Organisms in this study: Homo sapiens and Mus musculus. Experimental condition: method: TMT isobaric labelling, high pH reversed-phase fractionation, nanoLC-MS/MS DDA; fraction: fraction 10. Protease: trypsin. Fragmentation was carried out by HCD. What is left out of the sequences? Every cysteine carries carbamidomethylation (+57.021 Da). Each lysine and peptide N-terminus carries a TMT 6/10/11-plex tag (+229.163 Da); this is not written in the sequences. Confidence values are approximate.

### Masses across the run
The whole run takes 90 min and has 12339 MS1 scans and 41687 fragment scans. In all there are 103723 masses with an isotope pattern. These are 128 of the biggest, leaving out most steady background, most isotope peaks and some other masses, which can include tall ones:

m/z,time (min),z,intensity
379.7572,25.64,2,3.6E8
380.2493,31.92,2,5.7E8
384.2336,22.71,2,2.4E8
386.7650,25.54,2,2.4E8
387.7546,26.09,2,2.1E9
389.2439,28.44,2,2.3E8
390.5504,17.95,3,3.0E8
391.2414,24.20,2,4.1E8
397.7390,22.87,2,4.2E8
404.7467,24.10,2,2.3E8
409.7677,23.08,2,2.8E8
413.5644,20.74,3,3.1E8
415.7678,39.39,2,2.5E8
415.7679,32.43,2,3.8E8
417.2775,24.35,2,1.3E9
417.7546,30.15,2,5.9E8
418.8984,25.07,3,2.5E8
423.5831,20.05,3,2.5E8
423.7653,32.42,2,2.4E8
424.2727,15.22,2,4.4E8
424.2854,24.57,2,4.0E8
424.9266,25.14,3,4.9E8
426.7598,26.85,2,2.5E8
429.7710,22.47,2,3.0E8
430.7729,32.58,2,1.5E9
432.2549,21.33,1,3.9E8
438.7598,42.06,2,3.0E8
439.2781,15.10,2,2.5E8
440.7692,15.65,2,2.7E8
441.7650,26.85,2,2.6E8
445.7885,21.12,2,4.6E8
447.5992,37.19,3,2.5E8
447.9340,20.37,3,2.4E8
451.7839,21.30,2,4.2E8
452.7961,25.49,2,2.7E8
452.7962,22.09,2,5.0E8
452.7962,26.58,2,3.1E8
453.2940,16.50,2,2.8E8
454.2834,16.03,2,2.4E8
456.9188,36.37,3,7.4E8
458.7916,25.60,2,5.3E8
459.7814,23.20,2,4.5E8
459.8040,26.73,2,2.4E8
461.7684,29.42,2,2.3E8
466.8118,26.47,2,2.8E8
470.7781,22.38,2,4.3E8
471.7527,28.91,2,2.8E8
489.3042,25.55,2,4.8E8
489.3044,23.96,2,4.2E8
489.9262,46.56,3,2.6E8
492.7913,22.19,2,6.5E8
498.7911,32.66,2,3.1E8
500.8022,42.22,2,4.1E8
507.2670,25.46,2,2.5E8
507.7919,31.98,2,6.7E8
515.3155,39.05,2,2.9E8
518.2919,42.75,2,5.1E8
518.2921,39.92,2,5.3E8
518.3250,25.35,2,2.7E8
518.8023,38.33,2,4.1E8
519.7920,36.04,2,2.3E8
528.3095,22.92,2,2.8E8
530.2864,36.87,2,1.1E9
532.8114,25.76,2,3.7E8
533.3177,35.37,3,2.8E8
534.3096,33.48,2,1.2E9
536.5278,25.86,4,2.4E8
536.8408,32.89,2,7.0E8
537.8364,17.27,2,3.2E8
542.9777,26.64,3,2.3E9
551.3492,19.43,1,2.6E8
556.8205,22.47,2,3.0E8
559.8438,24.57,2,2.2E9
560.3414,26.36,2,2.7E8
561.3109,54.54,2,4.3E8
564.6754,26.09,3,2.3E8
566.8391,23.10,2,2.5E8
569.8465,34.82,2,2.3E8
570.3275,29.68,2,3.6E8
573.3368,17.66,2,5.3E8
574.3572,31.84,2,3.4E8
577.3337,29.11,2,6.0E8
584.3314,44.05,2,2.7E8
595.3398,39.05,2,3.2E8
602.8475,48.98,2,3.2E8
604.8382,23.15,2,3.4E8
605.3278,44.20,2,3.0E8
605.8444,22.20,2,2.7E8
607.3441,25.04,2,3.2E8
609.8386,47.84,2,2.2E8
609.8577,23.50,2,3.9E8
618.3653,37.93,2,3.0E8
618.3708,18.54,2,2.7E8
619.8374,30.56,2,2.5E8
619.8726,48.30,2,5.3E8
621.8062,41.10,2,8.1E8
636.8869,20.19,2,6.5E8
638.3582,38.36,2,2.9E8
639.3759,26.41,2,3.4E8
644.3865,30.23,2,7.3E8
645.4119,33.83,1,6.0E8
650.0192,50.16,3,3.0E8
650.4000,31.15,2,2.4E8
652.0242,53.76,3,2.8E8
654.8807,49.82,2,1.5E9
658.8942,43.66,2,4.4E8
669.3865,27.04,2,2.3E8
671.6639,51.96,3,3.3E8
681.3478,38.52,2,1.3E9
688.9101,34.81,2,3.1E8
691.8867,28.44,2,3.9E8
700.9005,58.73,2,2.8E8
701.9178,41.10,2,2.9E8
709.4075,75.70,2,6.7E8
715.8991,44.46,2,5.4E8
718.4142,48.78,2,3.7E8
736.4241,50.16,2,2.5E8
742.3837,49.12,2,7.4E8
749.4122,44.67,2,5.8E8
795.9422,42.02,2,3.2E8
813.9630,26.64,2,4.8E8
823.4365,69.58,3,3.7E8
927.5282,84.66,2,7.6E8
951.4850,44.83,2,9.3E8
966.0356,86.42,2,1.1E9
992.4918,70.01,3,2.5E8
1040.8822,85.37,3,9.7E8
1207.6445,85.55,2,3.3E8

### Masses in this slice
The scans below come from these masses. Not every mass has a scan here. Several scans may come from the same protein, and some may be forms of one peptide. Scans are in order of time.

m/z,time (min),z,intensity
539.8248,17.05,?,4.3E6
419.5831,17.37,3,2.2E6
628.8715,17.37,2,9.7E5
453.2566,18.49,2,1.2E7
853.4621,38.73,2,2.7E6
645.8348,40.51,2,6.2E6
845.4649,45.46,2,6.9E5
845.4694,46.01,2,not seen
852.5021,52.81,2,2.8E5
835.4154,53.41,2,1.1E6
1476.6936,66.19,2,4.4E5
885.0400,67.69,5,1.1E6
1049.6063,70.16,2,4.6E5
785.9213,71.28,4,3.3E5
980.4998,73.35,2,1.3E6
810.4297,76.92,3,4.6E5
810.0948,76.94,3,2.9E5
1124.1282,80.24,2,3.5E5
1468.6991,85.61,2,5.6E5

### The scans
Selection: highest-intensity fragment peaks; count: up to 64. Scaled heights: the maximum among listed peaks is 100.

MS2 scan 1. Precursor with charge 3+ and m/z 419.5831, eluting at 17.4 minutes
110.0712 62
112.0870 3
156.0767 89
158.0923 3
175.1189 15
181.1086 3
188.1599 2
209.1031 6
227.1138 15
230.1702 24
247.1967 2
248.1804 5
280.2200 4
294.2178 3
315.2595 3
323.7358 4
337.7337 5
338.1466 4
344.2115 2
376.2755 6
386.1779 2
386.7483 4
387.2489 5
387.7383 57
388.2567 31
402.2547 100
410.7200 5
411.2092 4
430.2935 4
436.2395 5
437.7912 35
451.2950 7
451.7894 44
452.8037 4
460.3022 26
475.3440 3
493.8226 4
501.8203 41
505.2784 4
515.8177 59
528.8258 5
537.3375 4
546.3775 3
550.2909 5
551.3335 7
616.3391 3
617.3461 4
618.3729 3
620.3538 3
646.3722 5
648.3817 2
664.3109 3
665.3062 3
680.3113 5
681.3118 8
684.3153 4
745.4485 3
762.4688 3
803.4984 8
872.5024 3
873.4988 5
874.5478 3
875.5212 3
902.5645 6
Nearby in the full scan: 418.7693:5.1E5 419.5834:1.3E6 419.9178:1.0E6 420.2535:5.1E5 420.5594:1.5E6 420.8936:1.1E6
Peptide matches:
1) KSEVQAH | secure
Interpreted peaks: 402.2547 (b3++), 156.0767 (y1), 110.0712 (imm(H)), 515.8177 (b5++), 451.7894 (b4++), 230.1702 (tag ion), 227.1138 (y2), 803.4984 (b3), 551.3335 (b6++), 209.1031 (y2-H2O), 902.5645 (b4), 337.7337 (b2++), 338.1466 (y3-NH3), 294.2178 (b1++)

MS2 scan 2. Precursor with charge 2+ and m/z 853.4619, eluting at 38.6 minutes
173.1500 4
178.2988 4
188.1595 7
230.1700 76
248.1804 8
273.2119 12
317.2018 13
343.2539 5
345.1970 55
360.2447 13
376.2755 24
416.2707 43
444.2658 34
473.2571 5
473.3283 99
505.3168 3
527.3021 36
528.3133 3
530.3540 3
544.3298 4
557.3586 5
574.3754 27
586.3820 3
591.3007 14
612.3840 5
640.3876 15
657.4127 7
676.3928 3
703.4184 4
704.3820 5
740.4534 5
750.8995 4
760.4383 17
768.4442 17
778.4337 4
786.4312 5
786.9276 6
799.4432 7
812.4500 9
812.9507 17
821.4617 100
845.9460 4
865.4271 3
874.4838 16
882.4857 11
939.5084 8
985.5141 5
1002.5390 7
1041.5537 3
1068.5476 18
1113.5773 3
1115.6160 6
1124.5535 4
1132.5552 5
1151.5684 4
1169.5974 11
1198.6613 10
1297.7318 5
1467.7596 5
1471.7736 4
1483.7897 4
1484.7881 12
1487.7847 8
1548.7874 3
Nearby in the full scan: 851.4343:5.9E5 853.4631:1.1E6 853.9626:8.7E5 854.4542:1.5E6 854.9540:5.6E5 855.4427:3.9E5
Peptide matches:
1) DVM(ox)LQNGETPK | secure
Interpreted peaks: 821.4617 (precursor-CH4SO++), 473.3283 (y2), 230.1700 (tag ion), 345.1970 (b1), 416.2707 (a2), 527.3021 (b3-CH4SO), 444.2658 (b2), 574.3754 (y3), 376.2755 (y1), 1068.5476 (b8-CH4SO), 760.4383 (y5), 768.4442 (b5-CH4SO), 874.4838 (y6), 640.3876 (b4-CH4SO), 591.3007 (b3), 317.2018 (a1), 1169.5974 (b9-CH4SO), 882.4857 (b6-CH4SO), 1198.6613 (y9-CH4SO), 939.5084 (b7-CH4SO), 1002.5390 (y7), 1115.6160 (y8), 1297.7318 (y10-CH4SO), 1132.5552 (b8), 704.3820 (b4), 703.4184 (y4), 676.3928 (a4)

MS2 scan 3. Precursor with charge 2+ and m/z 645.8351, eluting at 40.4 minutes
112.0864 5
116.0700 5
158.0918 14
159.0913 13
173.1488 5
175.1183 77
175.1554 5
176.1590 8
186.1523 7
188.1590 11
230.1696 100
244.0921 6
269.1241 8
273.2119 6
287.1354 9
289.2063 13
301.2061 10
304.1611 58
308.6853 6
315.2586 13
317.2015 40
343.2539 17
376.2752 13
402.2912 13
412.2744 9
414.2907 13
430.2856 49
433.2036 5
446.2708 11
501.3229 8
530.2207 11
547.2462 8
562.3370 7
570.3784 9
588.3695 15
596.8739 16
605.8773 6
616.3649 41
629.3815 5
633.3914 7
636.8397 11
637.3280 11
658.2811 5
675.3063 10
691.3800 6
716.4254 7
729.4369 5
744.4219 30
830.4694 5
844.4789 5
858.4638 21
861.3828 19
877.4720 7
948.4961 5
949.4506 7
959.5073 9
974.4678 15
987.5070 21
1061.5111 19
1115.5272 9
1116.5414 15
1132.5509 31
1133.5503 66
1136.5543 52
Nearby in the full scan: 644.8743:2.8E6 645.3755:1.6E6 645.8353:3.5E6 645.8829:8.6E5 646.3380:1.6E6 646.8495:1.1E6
Peptide matches:
1) SLWQNEER | secure
Interpreted peaks: 230.1696 (tag ion), 175.1183 (y1), 304.1611 (y2), 430.2856 (b2), 616.3649 (b3), 317.2015 (b1), 744.4219 (b4), 858.4638 (b5), 987.5070 (b6), 861.3828 (y6), 974.4678 (y7), 588.3695 (a3), 1116.5414 (b7), 158.0918 (y1-NH3), 402.2912 (a2), 159.0913 (imm(W)), 289.2063 (a1), 530.2207 (y4-NH3), 675.3063 (y5), 287.1354 (y2-NH3), 412.2744 (b2-H2O), 959.5073 (a6), 547.2462 (y4), 716.4254 (a4), 244.0921 (int. NE), 658.2811 (y5-NH3), 830.4694 (a5), 433.2036 (y3), 112.0864 (imm(R-NH3))

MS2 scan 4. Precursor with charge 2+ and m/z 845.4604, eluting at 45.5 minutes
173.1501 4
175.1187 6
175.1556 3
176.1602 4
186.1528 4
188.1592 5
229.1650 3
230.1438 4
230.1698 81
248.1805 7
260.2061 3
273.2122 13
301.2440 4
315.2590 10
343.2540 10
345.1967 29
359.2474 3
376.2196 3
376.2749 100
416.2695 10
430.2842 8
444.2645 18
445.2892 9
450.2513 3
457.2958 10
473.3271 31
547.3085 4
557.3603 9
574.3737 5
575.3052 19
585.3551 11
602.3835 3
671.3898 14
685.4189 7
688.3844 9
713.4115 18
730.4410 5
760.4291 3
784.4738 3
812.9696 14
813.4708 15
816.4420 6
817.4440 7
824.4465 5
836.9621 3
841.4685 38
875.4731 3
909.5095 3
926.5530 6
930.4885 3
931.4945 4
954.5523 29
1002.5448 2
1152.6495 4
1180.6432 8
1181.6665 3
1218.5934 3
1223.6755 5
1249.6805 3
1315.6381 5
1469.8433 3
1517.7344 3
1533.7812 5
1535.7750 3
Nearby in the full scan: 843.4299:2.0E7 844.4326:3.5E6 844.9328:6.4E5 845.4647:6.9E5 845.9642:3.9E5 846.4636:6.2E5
Compared with scan 2, this peptide measures about 16.00 Da lighter. Recurring here: scan 2's b1, b2, y1, y2, y3 and y7. Shifted by that mass: scan 2's b3 to 575.3052, b4 to 688.3844.
Peptide matches:
1) DVMLQNGETPK | probable
Interpreted peaks: 376.2749 (y1), 230.1698 (tag ion), 473.3271 (y2), 345.1967 (b1), 575.3052 (b3), 444.2645 (b2), 416.2695 (a2), 688.3844 (b4), 816.4420 (b5), 574.3737 (y3), 547.3085 (a3), 359.2474 (y1-NH3), 930.4885 (b6), 1002.5448 (y7)

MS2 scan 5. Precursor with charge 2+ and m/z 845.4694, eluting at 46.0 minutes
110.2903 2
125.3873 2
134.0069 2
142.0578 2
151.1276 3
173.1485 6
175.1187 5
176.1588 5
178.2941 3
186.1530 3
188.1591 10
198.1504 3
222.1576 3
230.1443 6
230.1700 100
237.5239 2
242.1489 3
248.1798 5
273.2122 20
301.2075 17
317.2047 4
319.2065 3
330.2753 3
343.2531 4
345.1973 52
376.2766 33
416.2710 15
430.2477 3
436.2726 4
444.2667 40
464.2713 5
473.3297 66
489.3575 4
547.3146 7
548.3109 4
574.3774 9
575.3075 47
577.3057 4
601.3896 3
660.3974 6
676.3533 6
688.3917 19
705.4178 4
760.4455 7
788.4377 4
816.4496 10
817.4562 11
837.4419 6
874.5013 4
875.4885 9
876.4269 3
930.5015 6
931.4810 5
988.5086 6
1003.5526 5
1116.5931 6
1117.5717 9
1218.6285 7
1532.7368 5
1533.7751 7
The same precursor as scan 4. Shared peaks include scan 4's b2, b3, b4, b5, b6, y1, y2 and y3.
Peptide matches:
1) DVMLQNGETPK | probable
Interpreted peaks: 230.1700 (tag ion), 473.3297 (y2), 345.1973 (b1), 575.3075 (b3), 444.2667 (b2), 376.2766 (y1), 688.3917 (b4), 416.2710 (a2), 816.4496 (b5), 574.3774 (y3), 760.4455 (y5), 547.3146 (a3), 930.5015 (b6), 660.3974 (a4), 317.2047 (a1), 242.1489 (int. LQ)

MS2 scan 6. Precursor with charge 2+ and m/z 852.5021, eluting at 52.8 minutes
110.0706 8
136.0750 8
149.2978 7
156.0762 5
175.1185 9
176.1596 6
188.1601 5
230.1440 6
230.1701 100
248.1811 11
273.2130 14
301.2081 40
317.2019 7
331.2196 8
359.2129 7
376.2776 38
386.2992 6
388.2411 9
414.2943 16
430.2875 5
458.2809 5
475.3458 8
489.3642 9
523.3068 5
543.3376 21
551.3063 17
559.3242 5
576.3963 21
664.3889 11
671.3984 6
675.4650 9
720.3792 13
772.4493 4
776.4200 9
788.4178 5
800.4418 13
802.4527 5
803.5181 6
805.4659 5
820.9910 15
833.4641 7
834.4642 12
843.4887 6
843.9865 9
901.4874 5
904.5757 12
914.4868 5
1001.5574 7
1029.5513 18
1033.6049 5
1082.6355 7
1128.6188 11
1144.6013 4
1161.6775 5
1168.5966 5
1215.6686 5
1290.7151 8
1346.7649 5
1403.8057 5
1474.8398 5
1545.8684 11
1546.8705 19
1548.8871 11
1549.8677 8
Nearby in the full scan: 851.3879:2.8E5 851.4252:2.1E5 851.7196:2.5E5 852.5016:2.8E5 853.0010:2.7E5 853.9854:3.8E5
Peptide matches:
1) AIEQETQVSLK | secure
Interpreted peaks: 230.1701 (tag ion), 301.2081 (b1), 376.2776 (y1), 543.3376 (b3), 576.3963 (y3), 1029.5513 (b7), 414.2943 (b2), 273.2130 (a1), 800.4418 (b5), 904.5757 (y6), 1128.6188 (b8), 675.4650 (y4), 489.3642 (y2), 843.9865 (precursor-NH3++), 1290.7151 (y9), 1001.5574 (a7), 671.3984 (b4), 803.5181 (y5), 386.2992 (a2), 901.4874 (b6), 1403.8057 (y10), 1161.6775 (y8), 772.4493 (a5)

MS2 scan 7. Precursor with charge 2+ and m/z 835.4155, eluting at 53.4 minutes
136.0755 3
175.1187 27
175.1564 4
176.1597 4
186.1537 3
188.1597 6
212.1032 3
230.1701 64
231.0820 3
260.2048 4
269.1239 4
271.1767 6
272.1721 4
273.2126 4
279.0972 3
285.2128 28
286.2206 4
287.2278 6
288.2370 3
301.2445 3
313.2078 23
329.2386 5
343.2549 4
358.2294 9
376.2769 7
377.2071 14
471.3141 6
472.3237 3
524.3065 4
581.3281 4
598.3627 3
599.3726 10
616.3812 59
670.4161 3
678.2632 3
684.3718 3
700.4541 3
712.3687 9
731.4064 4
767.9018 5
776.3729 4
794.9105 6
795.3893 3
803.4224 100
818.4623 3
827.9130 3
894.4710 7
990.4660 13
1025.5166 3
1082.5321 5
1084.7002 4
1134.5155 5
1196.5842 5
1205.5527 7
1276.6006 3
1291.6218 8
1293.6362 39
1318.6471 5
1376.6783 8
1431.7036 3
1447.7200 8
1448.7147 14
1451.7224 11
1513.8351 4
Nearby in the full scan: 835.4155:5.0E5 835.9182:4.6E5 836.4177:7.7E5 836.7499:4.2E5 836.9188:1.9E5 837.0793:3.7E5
Peptide matches:
1) M(ox)PNGMYDGSALIR | secure
Interpreted peaks: 803.4224 (precursor-CH4SO++), 230.1701 (tag ion), 616.3812 (y6), 1293.6362 (y12), 175.1187 (y1), 377.2071 (b1), 990.4660 (b7-CH4SO), 712.3687 (b5-CH4SO), 1205.5527 (b10-CH4SO), 894.4710 (y8), 271.1767 (y2-NH3), 1134.5155 (b9-CH4SO), 1082.5321 (y10), 1196.5842 (y11), 731.4064 (y7), 269.1239 (int. PNG), 581.3281 (b4-CH4SO), 776.3729 (b5), 524.3065 (b3-CH4SO), 1276.6006 (y12-NH3), 472.3237 (y4), 136.0755 (imm(Y)), 598.3627 (y6-H2O), 1025.5166 (y9)

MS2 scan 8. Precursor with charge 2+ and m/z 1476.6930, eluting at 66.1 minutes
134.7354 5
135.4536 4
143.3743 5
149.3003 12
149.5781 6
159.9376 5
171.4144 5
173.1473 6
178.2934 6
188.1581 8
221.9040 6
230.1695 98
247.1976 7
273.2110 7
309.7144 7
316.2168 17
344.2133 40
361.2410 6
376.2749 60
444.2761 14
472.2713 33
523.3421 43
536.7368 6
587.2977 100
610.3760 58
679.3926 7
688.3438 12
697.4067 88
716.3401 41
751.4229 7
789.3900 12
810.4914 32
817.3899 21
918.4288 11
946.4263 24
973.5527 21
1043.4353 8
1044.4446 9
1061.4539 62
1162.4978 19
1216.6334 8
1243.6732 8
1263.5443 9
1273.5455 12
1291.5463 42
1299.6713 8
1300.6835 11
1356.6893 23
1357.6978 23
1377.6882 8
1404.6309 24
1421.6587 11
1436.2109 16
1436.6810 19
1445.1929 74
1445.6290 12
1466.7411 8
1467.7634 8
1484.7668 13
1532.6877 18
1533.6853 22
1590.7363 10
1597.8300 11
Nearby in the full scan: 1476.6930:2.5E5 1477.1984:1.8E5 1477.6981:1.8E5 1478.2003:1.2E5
Peptide matches:
1) NQDETEDTELQGM(ox)NEYLSSFK | secure
Interpreted peaks: 587.2977 (b3), 230.1695 (tag ion), 697.4067 (y4), 1061.4539 (b7), 376.2749 (y1), 610.3760 (y3), 523.3421 (y2), 1291.5463 (b9), 716.3401 (b4), 344.2133 (b1), 472.2713 (b2), 810.4914 (y5), 946.4263 (b6), 1404.6309 (b10), 1357.6978 (y10-CH4SO isotope), 1356.6893 (y10-CH4SO), 1533.6853 (b11 isotope), 973.5527 (y6), 817.3899 (b5), 1162.4978 (b8), 1532.6877 (b11), 316.2168 (a1), 444.2761 (a2), 789.3900 (a5), 688.3438 (a4), 1273.5455 (b9-H2O), 1300.6835 (y9-CH4SO isotope), 1597.8300 (y12-CH4SO), 918.4288 (a6), 1263.5443 (a9), 1216.6334 (y8), 1299.6713 (y9-CH4SO), 679.3926 (y4-H2O)

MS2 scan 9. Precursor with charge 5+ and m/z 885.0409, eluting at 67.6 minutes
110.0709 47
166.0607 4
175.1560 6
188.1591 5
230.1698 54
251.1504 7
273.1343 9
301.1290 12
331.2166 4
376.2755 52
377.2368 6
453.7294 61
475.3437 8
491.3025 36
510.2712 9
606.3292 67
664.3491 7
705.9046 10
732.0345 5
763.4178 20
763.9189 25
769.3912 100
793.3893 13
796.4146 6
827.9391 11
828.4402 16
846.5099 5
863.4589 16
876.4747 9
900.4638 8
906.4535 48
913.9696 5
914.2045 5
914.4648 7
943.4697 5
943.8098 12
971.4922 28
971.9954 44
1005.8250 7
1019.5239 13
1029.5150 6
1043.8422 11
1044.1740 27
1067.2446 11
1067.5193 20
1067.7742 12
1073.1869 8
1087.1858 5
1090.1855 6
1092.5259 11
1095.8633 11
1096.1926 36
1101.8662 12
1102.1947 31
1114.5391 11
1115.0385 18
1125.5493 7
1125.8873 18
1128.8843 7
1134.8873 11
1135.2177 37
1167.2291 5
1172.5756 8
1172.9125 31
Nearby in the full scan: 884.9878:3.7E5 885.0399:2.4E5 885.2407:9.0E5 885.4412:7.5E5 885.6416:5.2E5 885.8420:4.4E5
Peptide matches:
1) FGTEELFKDEATDGGGDNKEGEDSSVIHYDDK | secure
Interpreted peaks: 769.3912 (y4), 606.3292 (y3), 453.7294 (y5++), 230.1698 (tag ion), 376.2755 (y1), 906.4535 (y5), 110.0709 (imm(H)), 971.9954 (b13++ isotope), 1135.2177 (b26+++ isotope), 491.3025 (y2), 1102.1947 (b25+++ isotope), 971.4922 (b13++), 1044.1740 (b23+++ isotope), 763.9189 (b9++ isotope), 763.4178 (b9++), 1115.0385 (b17++ isotope), 828.4402 (b10++ isotope), 863.4589 (b11++), 793.3893 (b5), 1019.5239 (y6), 943.8098 (b20+++ isotope), 301.1290 (int. HY), 1101.8662 (b25+++), 1134.8873 (b26+++), 827.9391 (b10++), 1043.8422 (b23+++), 1114.5391 (b17++), 705.9046 (b8++), 273.1343 (int. HY-CO), 510.2712 (y6++), 900.4638 (b19+++), 1172.5756 (b27+++), 664.3491 (b4), 251.1504 (int. IH), 377.2368 (b1), 943.4697 (b20+++), 732.0345 (y15+++)

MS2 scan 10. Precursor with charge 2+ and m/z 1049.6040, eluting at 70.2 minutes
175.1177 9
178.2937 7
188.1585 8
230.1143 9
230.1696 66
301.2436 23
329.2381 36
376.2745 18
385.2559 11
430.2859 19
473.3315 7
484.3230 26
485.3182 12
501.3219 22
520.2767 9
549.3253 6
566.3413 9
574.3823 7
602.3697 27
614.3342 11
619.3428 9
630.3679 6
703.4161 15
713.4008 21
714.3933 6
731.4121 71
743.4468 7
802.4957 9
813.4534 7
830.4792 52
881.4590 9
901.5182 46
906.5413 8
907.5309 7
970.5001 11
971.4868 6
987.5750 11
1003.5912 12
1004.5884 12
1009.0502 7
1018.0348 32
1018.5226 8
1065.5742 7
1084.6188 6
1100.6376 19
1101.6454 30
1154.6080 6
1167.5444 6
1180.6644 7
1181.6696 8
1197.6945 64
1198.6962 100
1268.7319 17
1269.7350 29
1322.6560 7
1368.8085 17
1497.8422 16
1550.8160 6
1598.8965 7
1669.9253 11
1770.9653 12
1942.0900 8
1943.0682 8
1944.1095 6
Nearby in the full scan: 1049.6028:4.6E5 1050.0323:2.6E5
Peptide matches:
1) VTATEVAPPPPPVEVPIR | secure
Interpreted peaks: 731.4121 (b5), 230.1696 (tag ion), 1197.6945 (y11), 830.4792 (b6), 901.5182 (b7), 329.2381 (b1), 602.3697 (b4), 484.3230 (y4), 301.2436 (a1), 501.3219 (b3), 713.4008 (b5-H2O), 430.2859 (b2), 1100.6376 (y10), 1268.7319 (y12), 703.4161 (a5), 1004.5884 (y9 isotope), 1003.5912 (y9), 385.2559 (y3), 175.1177 (y1), 619.3428 (int. PPPVEV), 520.2767 (int. PPPVE), 906.5413 (y8), 1181.6696 (y11-NH3 isotope), 473.3315 (a3), 1180.6644 (y11-NH3)

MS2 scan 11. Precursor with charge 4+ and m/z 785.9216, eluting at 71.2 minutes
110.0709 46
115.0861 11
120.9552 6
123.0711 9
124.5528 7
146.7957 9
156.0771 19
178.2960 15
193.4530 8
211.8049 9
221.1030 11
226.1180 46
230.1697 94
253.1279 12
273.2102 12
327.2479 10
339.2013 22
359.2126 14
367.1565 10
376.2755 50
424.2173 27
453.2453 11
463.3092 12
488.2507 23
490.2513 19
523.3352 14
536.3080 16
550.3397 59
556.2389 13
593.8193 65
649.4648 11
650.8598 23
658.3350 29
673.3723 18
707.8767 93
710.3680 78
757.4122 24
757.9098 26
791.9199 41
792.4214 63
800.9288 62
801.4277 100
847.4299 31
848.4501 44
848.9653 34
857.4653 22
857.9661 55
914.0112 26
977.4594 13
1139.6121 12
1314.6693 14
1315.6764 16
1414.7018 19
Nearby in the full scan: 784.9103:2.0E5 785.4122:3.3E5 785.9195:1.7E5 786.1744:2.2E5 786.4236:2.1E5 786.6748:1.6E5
Peptide matches:
1) EEPKEDIDVSILPQLEHCSSK | secure
Interpreted peaks: 801.4277 (b10++ isotope), 230.1697 (tag ion), 707.8767 (b8++), 710.3680 (y4), 593.8193 (b6++), 792.4214 (b10-NH3++), 800.9288 (b10++), 550.3397 (y3), 376.2755 (y1), 226.1180 (int. PQ), 110.0709 (imm(H)), 791.9199 (b10-H2O++), 848.9653 (b11-NH3++), 847.4299 (y5), 424.2173 (y5++), 914.0112 (b12++), 757.9098 (b9++ isotope), 757.4122 (b9++), 488.2507 (b2), 339.2013 (int. LPQ), 857.4653 (b11++), 536.3080 (b5++), 1315.6764 (y9 isotope), 359.2126 (b1), 1314.6693 (y9), 463.3092 (y2)

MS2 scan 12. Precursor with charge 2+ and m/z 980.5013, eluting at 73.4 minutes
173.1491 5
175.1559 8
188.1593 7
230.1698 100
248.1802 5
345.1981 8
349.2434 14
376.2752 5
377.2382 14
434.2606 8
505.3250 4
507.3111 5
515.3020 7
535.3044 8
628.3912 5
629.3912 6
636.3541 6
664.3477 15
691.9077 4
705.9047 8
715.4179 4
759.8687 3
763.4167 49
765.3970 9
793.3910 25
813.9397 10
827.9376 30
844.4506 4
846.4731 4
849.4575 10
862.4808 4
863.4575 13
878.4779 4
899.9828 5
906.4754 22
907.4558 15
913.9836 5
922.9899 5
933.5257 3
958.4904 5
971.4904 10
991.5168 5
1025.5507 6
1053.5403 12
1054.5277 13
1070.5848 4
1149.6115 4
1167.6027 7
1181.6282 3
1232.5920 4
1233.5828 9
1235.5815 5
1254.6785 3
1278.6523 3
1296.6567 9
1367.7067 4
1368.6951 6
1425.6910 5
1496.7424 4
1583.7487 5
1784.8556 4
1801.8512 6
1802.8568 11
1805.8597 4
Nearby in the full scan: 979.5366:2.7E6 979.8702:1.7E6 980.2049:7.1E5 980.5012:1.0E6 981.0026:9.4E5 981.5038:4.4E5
Compared with scan 9, this peptide measures about 2461.18 Da lighter. The peaks in common include scan 9's b1, b4, b5, b8++, b9++, b10++ and b11++.
Peptide matches:
1) FGTEELFKDEATD | secure
Interpreted peaks: 230.1698 (tag ion), 763.4167 (b9++), 827.9376 (b10++), 793.3910 (b5), 906.4754 (b6), 907.4558 (y6), 664.3477 (b4), 349.2434 (a1), 377.2382 (b1), 1054.5277 (y7), 863.4575 (b11++), 1053.5403 (b7), 971.4904 (precursor-H2O++), 765.3970 (a5), 1296.6567 (y9), 705.9047 (b8++), 434.2606 (b2), 535.3044 (b3), 1167.6027 (y8), 636.3541 (a4), 1025.5507 (a7), 1583.7487 (y12), 1425.6910 (y10), 507.3111 (a3), 913.9836 (b12++), 878.4779 (a6), 1278.6523 (y9-H2O)

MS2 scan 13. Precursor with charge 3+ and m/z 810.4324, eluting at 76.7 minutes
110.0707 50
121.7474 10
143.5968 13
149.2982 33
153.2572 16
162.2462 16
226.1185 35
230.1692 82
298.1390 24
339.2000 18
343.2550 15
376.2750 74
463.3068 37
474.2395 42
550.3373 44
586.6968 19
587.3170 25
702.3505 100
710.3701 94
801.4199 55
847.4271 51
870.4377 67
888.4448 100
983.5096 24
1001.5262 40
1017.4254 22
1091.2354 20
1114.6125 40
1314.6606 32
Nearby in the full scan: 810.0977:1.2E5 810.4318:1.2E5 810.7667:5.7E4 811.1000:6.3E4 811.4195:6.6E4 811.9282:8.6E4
Peptide matches:
1) EDIDVSILPQLEHCSSK picked at isotope +1 | secure
Interpreted peaks: 888.4448 (b6), 702.3505 (b4), 710.3701 (y4), 230.1692 (tag ion), 376.2750 (y1), 870.4377 (b6-H2O), 801.4199 (b5), 847.4271 (y5), 110.0707 (imm(H)), 550.3373 (y3), 474.2395 (b2), 1001.5262 (b7), 1114.6125 (b8), 463.3068 (y2), 226.1185 (int. PQ), 1314.6606 (y9), 587.3170 (b3), 339.2000 (int. LPQ)

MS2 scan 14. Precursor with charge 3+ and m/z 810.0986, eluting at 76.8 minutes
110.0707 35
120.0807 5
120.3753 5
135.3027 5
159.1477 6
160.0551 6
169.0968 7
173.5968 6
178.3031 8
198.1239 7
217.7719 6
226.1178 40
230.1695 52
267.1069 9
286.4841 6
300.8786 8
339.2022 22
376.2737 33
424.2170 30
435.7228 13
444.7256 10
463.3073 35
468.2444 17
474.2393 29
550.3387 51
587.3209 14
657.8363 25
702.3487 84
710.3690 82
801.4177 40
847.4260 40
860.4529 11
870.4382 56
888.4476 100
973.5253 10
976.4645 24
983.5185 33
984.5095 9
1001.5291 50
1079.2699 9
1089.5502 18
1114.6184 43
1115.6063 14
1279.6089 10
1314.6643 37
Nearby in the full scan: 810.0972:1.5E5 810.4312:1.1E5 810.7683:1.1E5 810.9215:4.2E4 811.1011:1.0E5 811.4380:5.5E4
Against scan 11, the neutral mass is about 712.38 Da lighter. The peaks in common include that scan's y1, y2, y3, y4, y5, y5++ and y9.
Peptide matches:
1) EDIDVSILPQLEHCSSK | secure
Interpreted peaks: 888.4476 (b6), 702.3487 (b4), 710.3690 (y4), 870.4382 (b6-H2O), 230.1695 (tag ion), 550.3387 (y3), 1001.5291 (b7), 1114.6184 (b8), 847.4260 (y5), 226.1178 (int. PQ), 801.4177 (b5), 1314.6643 (y9), 463.3073 (y2), 110.0707 (imm(H)), 983.5185 (b7-H2O), 376.2737 (y1), 424.2170 (y5++), 474.2393 (b2), 657.8363 (y9++), 976.4645 (y6), 339.2022 (int. LPQ), 1089.5502 (y7), 468.2444 (int. PQLE), 587.3209 (b3), 860.4529 (a6), 267.1069 (int. EH), 198.1239 (int. PQ-CO)

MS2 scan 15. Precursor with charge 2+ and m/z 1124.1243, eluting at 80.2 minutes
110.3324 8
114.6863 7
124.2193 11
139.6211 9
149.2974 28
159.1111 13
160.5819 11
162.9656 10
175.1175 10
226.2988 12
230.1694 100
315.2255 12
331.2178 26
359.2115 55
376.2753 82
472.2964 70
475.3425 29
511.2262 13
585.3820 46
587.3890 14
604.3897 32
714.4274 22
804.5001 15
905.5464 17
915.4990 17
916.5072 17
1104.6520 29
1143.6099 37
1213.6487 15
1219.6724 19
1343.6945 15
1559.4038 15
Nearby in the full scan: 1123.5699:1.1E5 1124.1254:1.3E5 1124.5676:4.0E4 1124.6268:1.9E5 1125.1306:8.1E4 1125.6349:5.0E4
Peptide matches:
1) ELIENSLDAGATSIEVK | secure
Interpreted peaks: 230.1694 (tag ion), 376.2753 (y1), 472.2964 (b2), 359.2115 (b1), 585.3820 (b3), 1143.6099 (b8), 604.3897 (y3), 1104.6520 (y9), 475.3425 (y2), 331.2178 (a1), 714.4274 (b4), 1219.6724 (y10), 905.5464 (y6), 916.5072 (b6 isotope), 915.4990 (b6), 804.5001 (y5)

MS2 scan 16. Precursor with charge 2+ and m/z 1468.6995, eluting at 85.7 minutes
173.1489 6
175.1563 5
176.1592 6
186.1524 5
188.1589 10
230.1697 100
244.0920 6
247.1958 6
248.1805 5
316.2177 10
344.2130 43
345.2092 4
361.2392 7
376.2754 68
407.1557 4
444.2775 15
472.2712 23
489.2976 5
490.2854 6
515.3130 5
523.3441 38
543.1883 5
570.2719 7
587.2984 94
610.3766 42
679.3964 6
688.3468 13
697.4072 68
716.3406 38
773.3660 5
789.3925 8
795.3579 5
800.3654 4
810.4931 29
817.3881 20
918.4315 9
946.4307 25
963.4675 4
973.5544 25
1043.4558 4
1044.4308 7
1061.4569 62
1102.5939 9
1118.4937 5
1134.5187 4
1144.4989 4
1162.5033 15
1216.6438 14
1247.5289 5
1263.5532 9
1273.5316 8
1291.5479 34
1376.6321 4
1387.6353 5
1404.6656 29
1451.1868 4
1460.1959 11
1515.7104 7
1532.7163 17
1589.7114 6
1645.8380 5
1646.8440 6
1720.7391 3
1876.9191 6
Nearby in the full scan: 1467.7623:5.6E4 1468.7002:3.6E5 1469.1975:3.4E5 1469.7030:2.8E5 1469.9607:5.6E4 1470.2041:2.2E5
Compared with scan 8, this peptide measures about 15.99 Da lighter. Shared peaks include scan 8's b9, y1, y2, y3, y4, y5, y6 and y8.
Peptide matches:
1) NQDETEDTELQGMNEYLSSFK | secure
Interpreted peaks: 230.1697 (tag ion), 587.2984 (b3), 697.4072 (y4), 376.2754 (y1), 1061.4569 (b7), 344.2130 (b1), 610.3766 (y3), 523.3441 (y2), 716.3406 (b4), 1291.5479 (b9), 810.4931 (y5), 973.5544 (y6), 946.4307 (b6), 472.2712 (b2), 817.3881 (b5), 1162.5033 (b8), 444.2775 (a2), 1216.6438 (y8), 688.3468 (a4), 316.2177 (a1), 1102.5939 (y7), 1263.5532 (a9), 918.4315 (a6), 1273.5316 (b9-H2O), 789.3925 (a5), 1044.4308 (b7-NH3), 570.2719 (b3-NH3), 1646.8440 (y12 isotope), 244.0920 (int. QD), 1589.7114 (b12), 679.3964 (y4-H2O), 1645.8380 (y12), 1144.4989 (b8-H2O), 800.3654 (b5-NH3), 1043.4558 (b7-H2O), 407.1557 (int. NEY), 1720.7391 (b13)

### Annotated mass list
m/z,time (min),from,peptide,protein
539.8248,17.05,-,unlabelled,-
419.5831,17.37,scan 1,KSEVQAH,Map2
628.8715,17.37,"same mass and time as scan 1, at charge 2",KSEVQAH,Map2
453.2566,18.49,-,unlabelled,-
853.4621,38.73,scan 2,DVM(ox)LQNGETPK,Chd4
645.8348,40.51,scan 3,SLWQNEER,Chd4
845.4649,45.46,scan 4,DVMLQNGETPK,Chd4
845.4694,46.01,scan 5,DVMLQNGETPK,Chd4
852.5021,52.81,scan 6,AIEQETQVSLK,Pms1
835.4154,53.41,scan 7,M(ox)PNGMYDGSALIR,Chd4
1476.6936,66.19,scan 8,NQDETEDTELQGM(ox)NEYLSSFK,Chd4
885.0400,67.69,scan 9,FGTEELFKDEATDGGGDNKEGEDSSVIHYDDK,Chd4
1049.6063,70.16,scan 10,VTATEVAPPPPPVEVPIR,Chd4
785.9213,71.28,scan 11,EEPKEDIDVSILPQLEHCSSK,Gabbr1
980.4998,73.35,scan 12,FGTEELFKDEATD,Chd4
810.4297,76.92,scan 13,EDIDVSILPQLEHCSSK picked at isotope +1,Gabbr1
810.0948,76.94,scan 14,EDIDVSILPQLEHCSSK,Gabbr1
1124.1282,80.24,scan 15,ELIENSLDAGATSIEVK,Pms1
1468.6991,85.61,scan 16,NQDETEDTELQGMNEYLSSFK,Chd4

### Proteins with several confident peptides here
- Scans 2, 3, 4, 5, 7, 8, 9, 10, 12 and 16: 7 peptides of Chromodomain-helicase-DNA-binding protein 4 (Chd4, Q6PDQ2). These scans cover residues 234-251, 1028-1040, 1214-1245, 1254-1274, 1674-1684 and 1713-1720 of its 1915 residues.
- Scans 6 and 15: 2 peptides of PMS1 homolog 1, mismatch repair system component (Pms1, Q8K119). These scans cover residues 27-43 and 625-635 of its 917 residues.
- Scans 11, 13 and 14: 2 peptides of Gamma-aminobutyric acid type B receptor subunit 1 (Gabbr1, Q9WV18). These scans cover residues 743-763 of its 960 residues.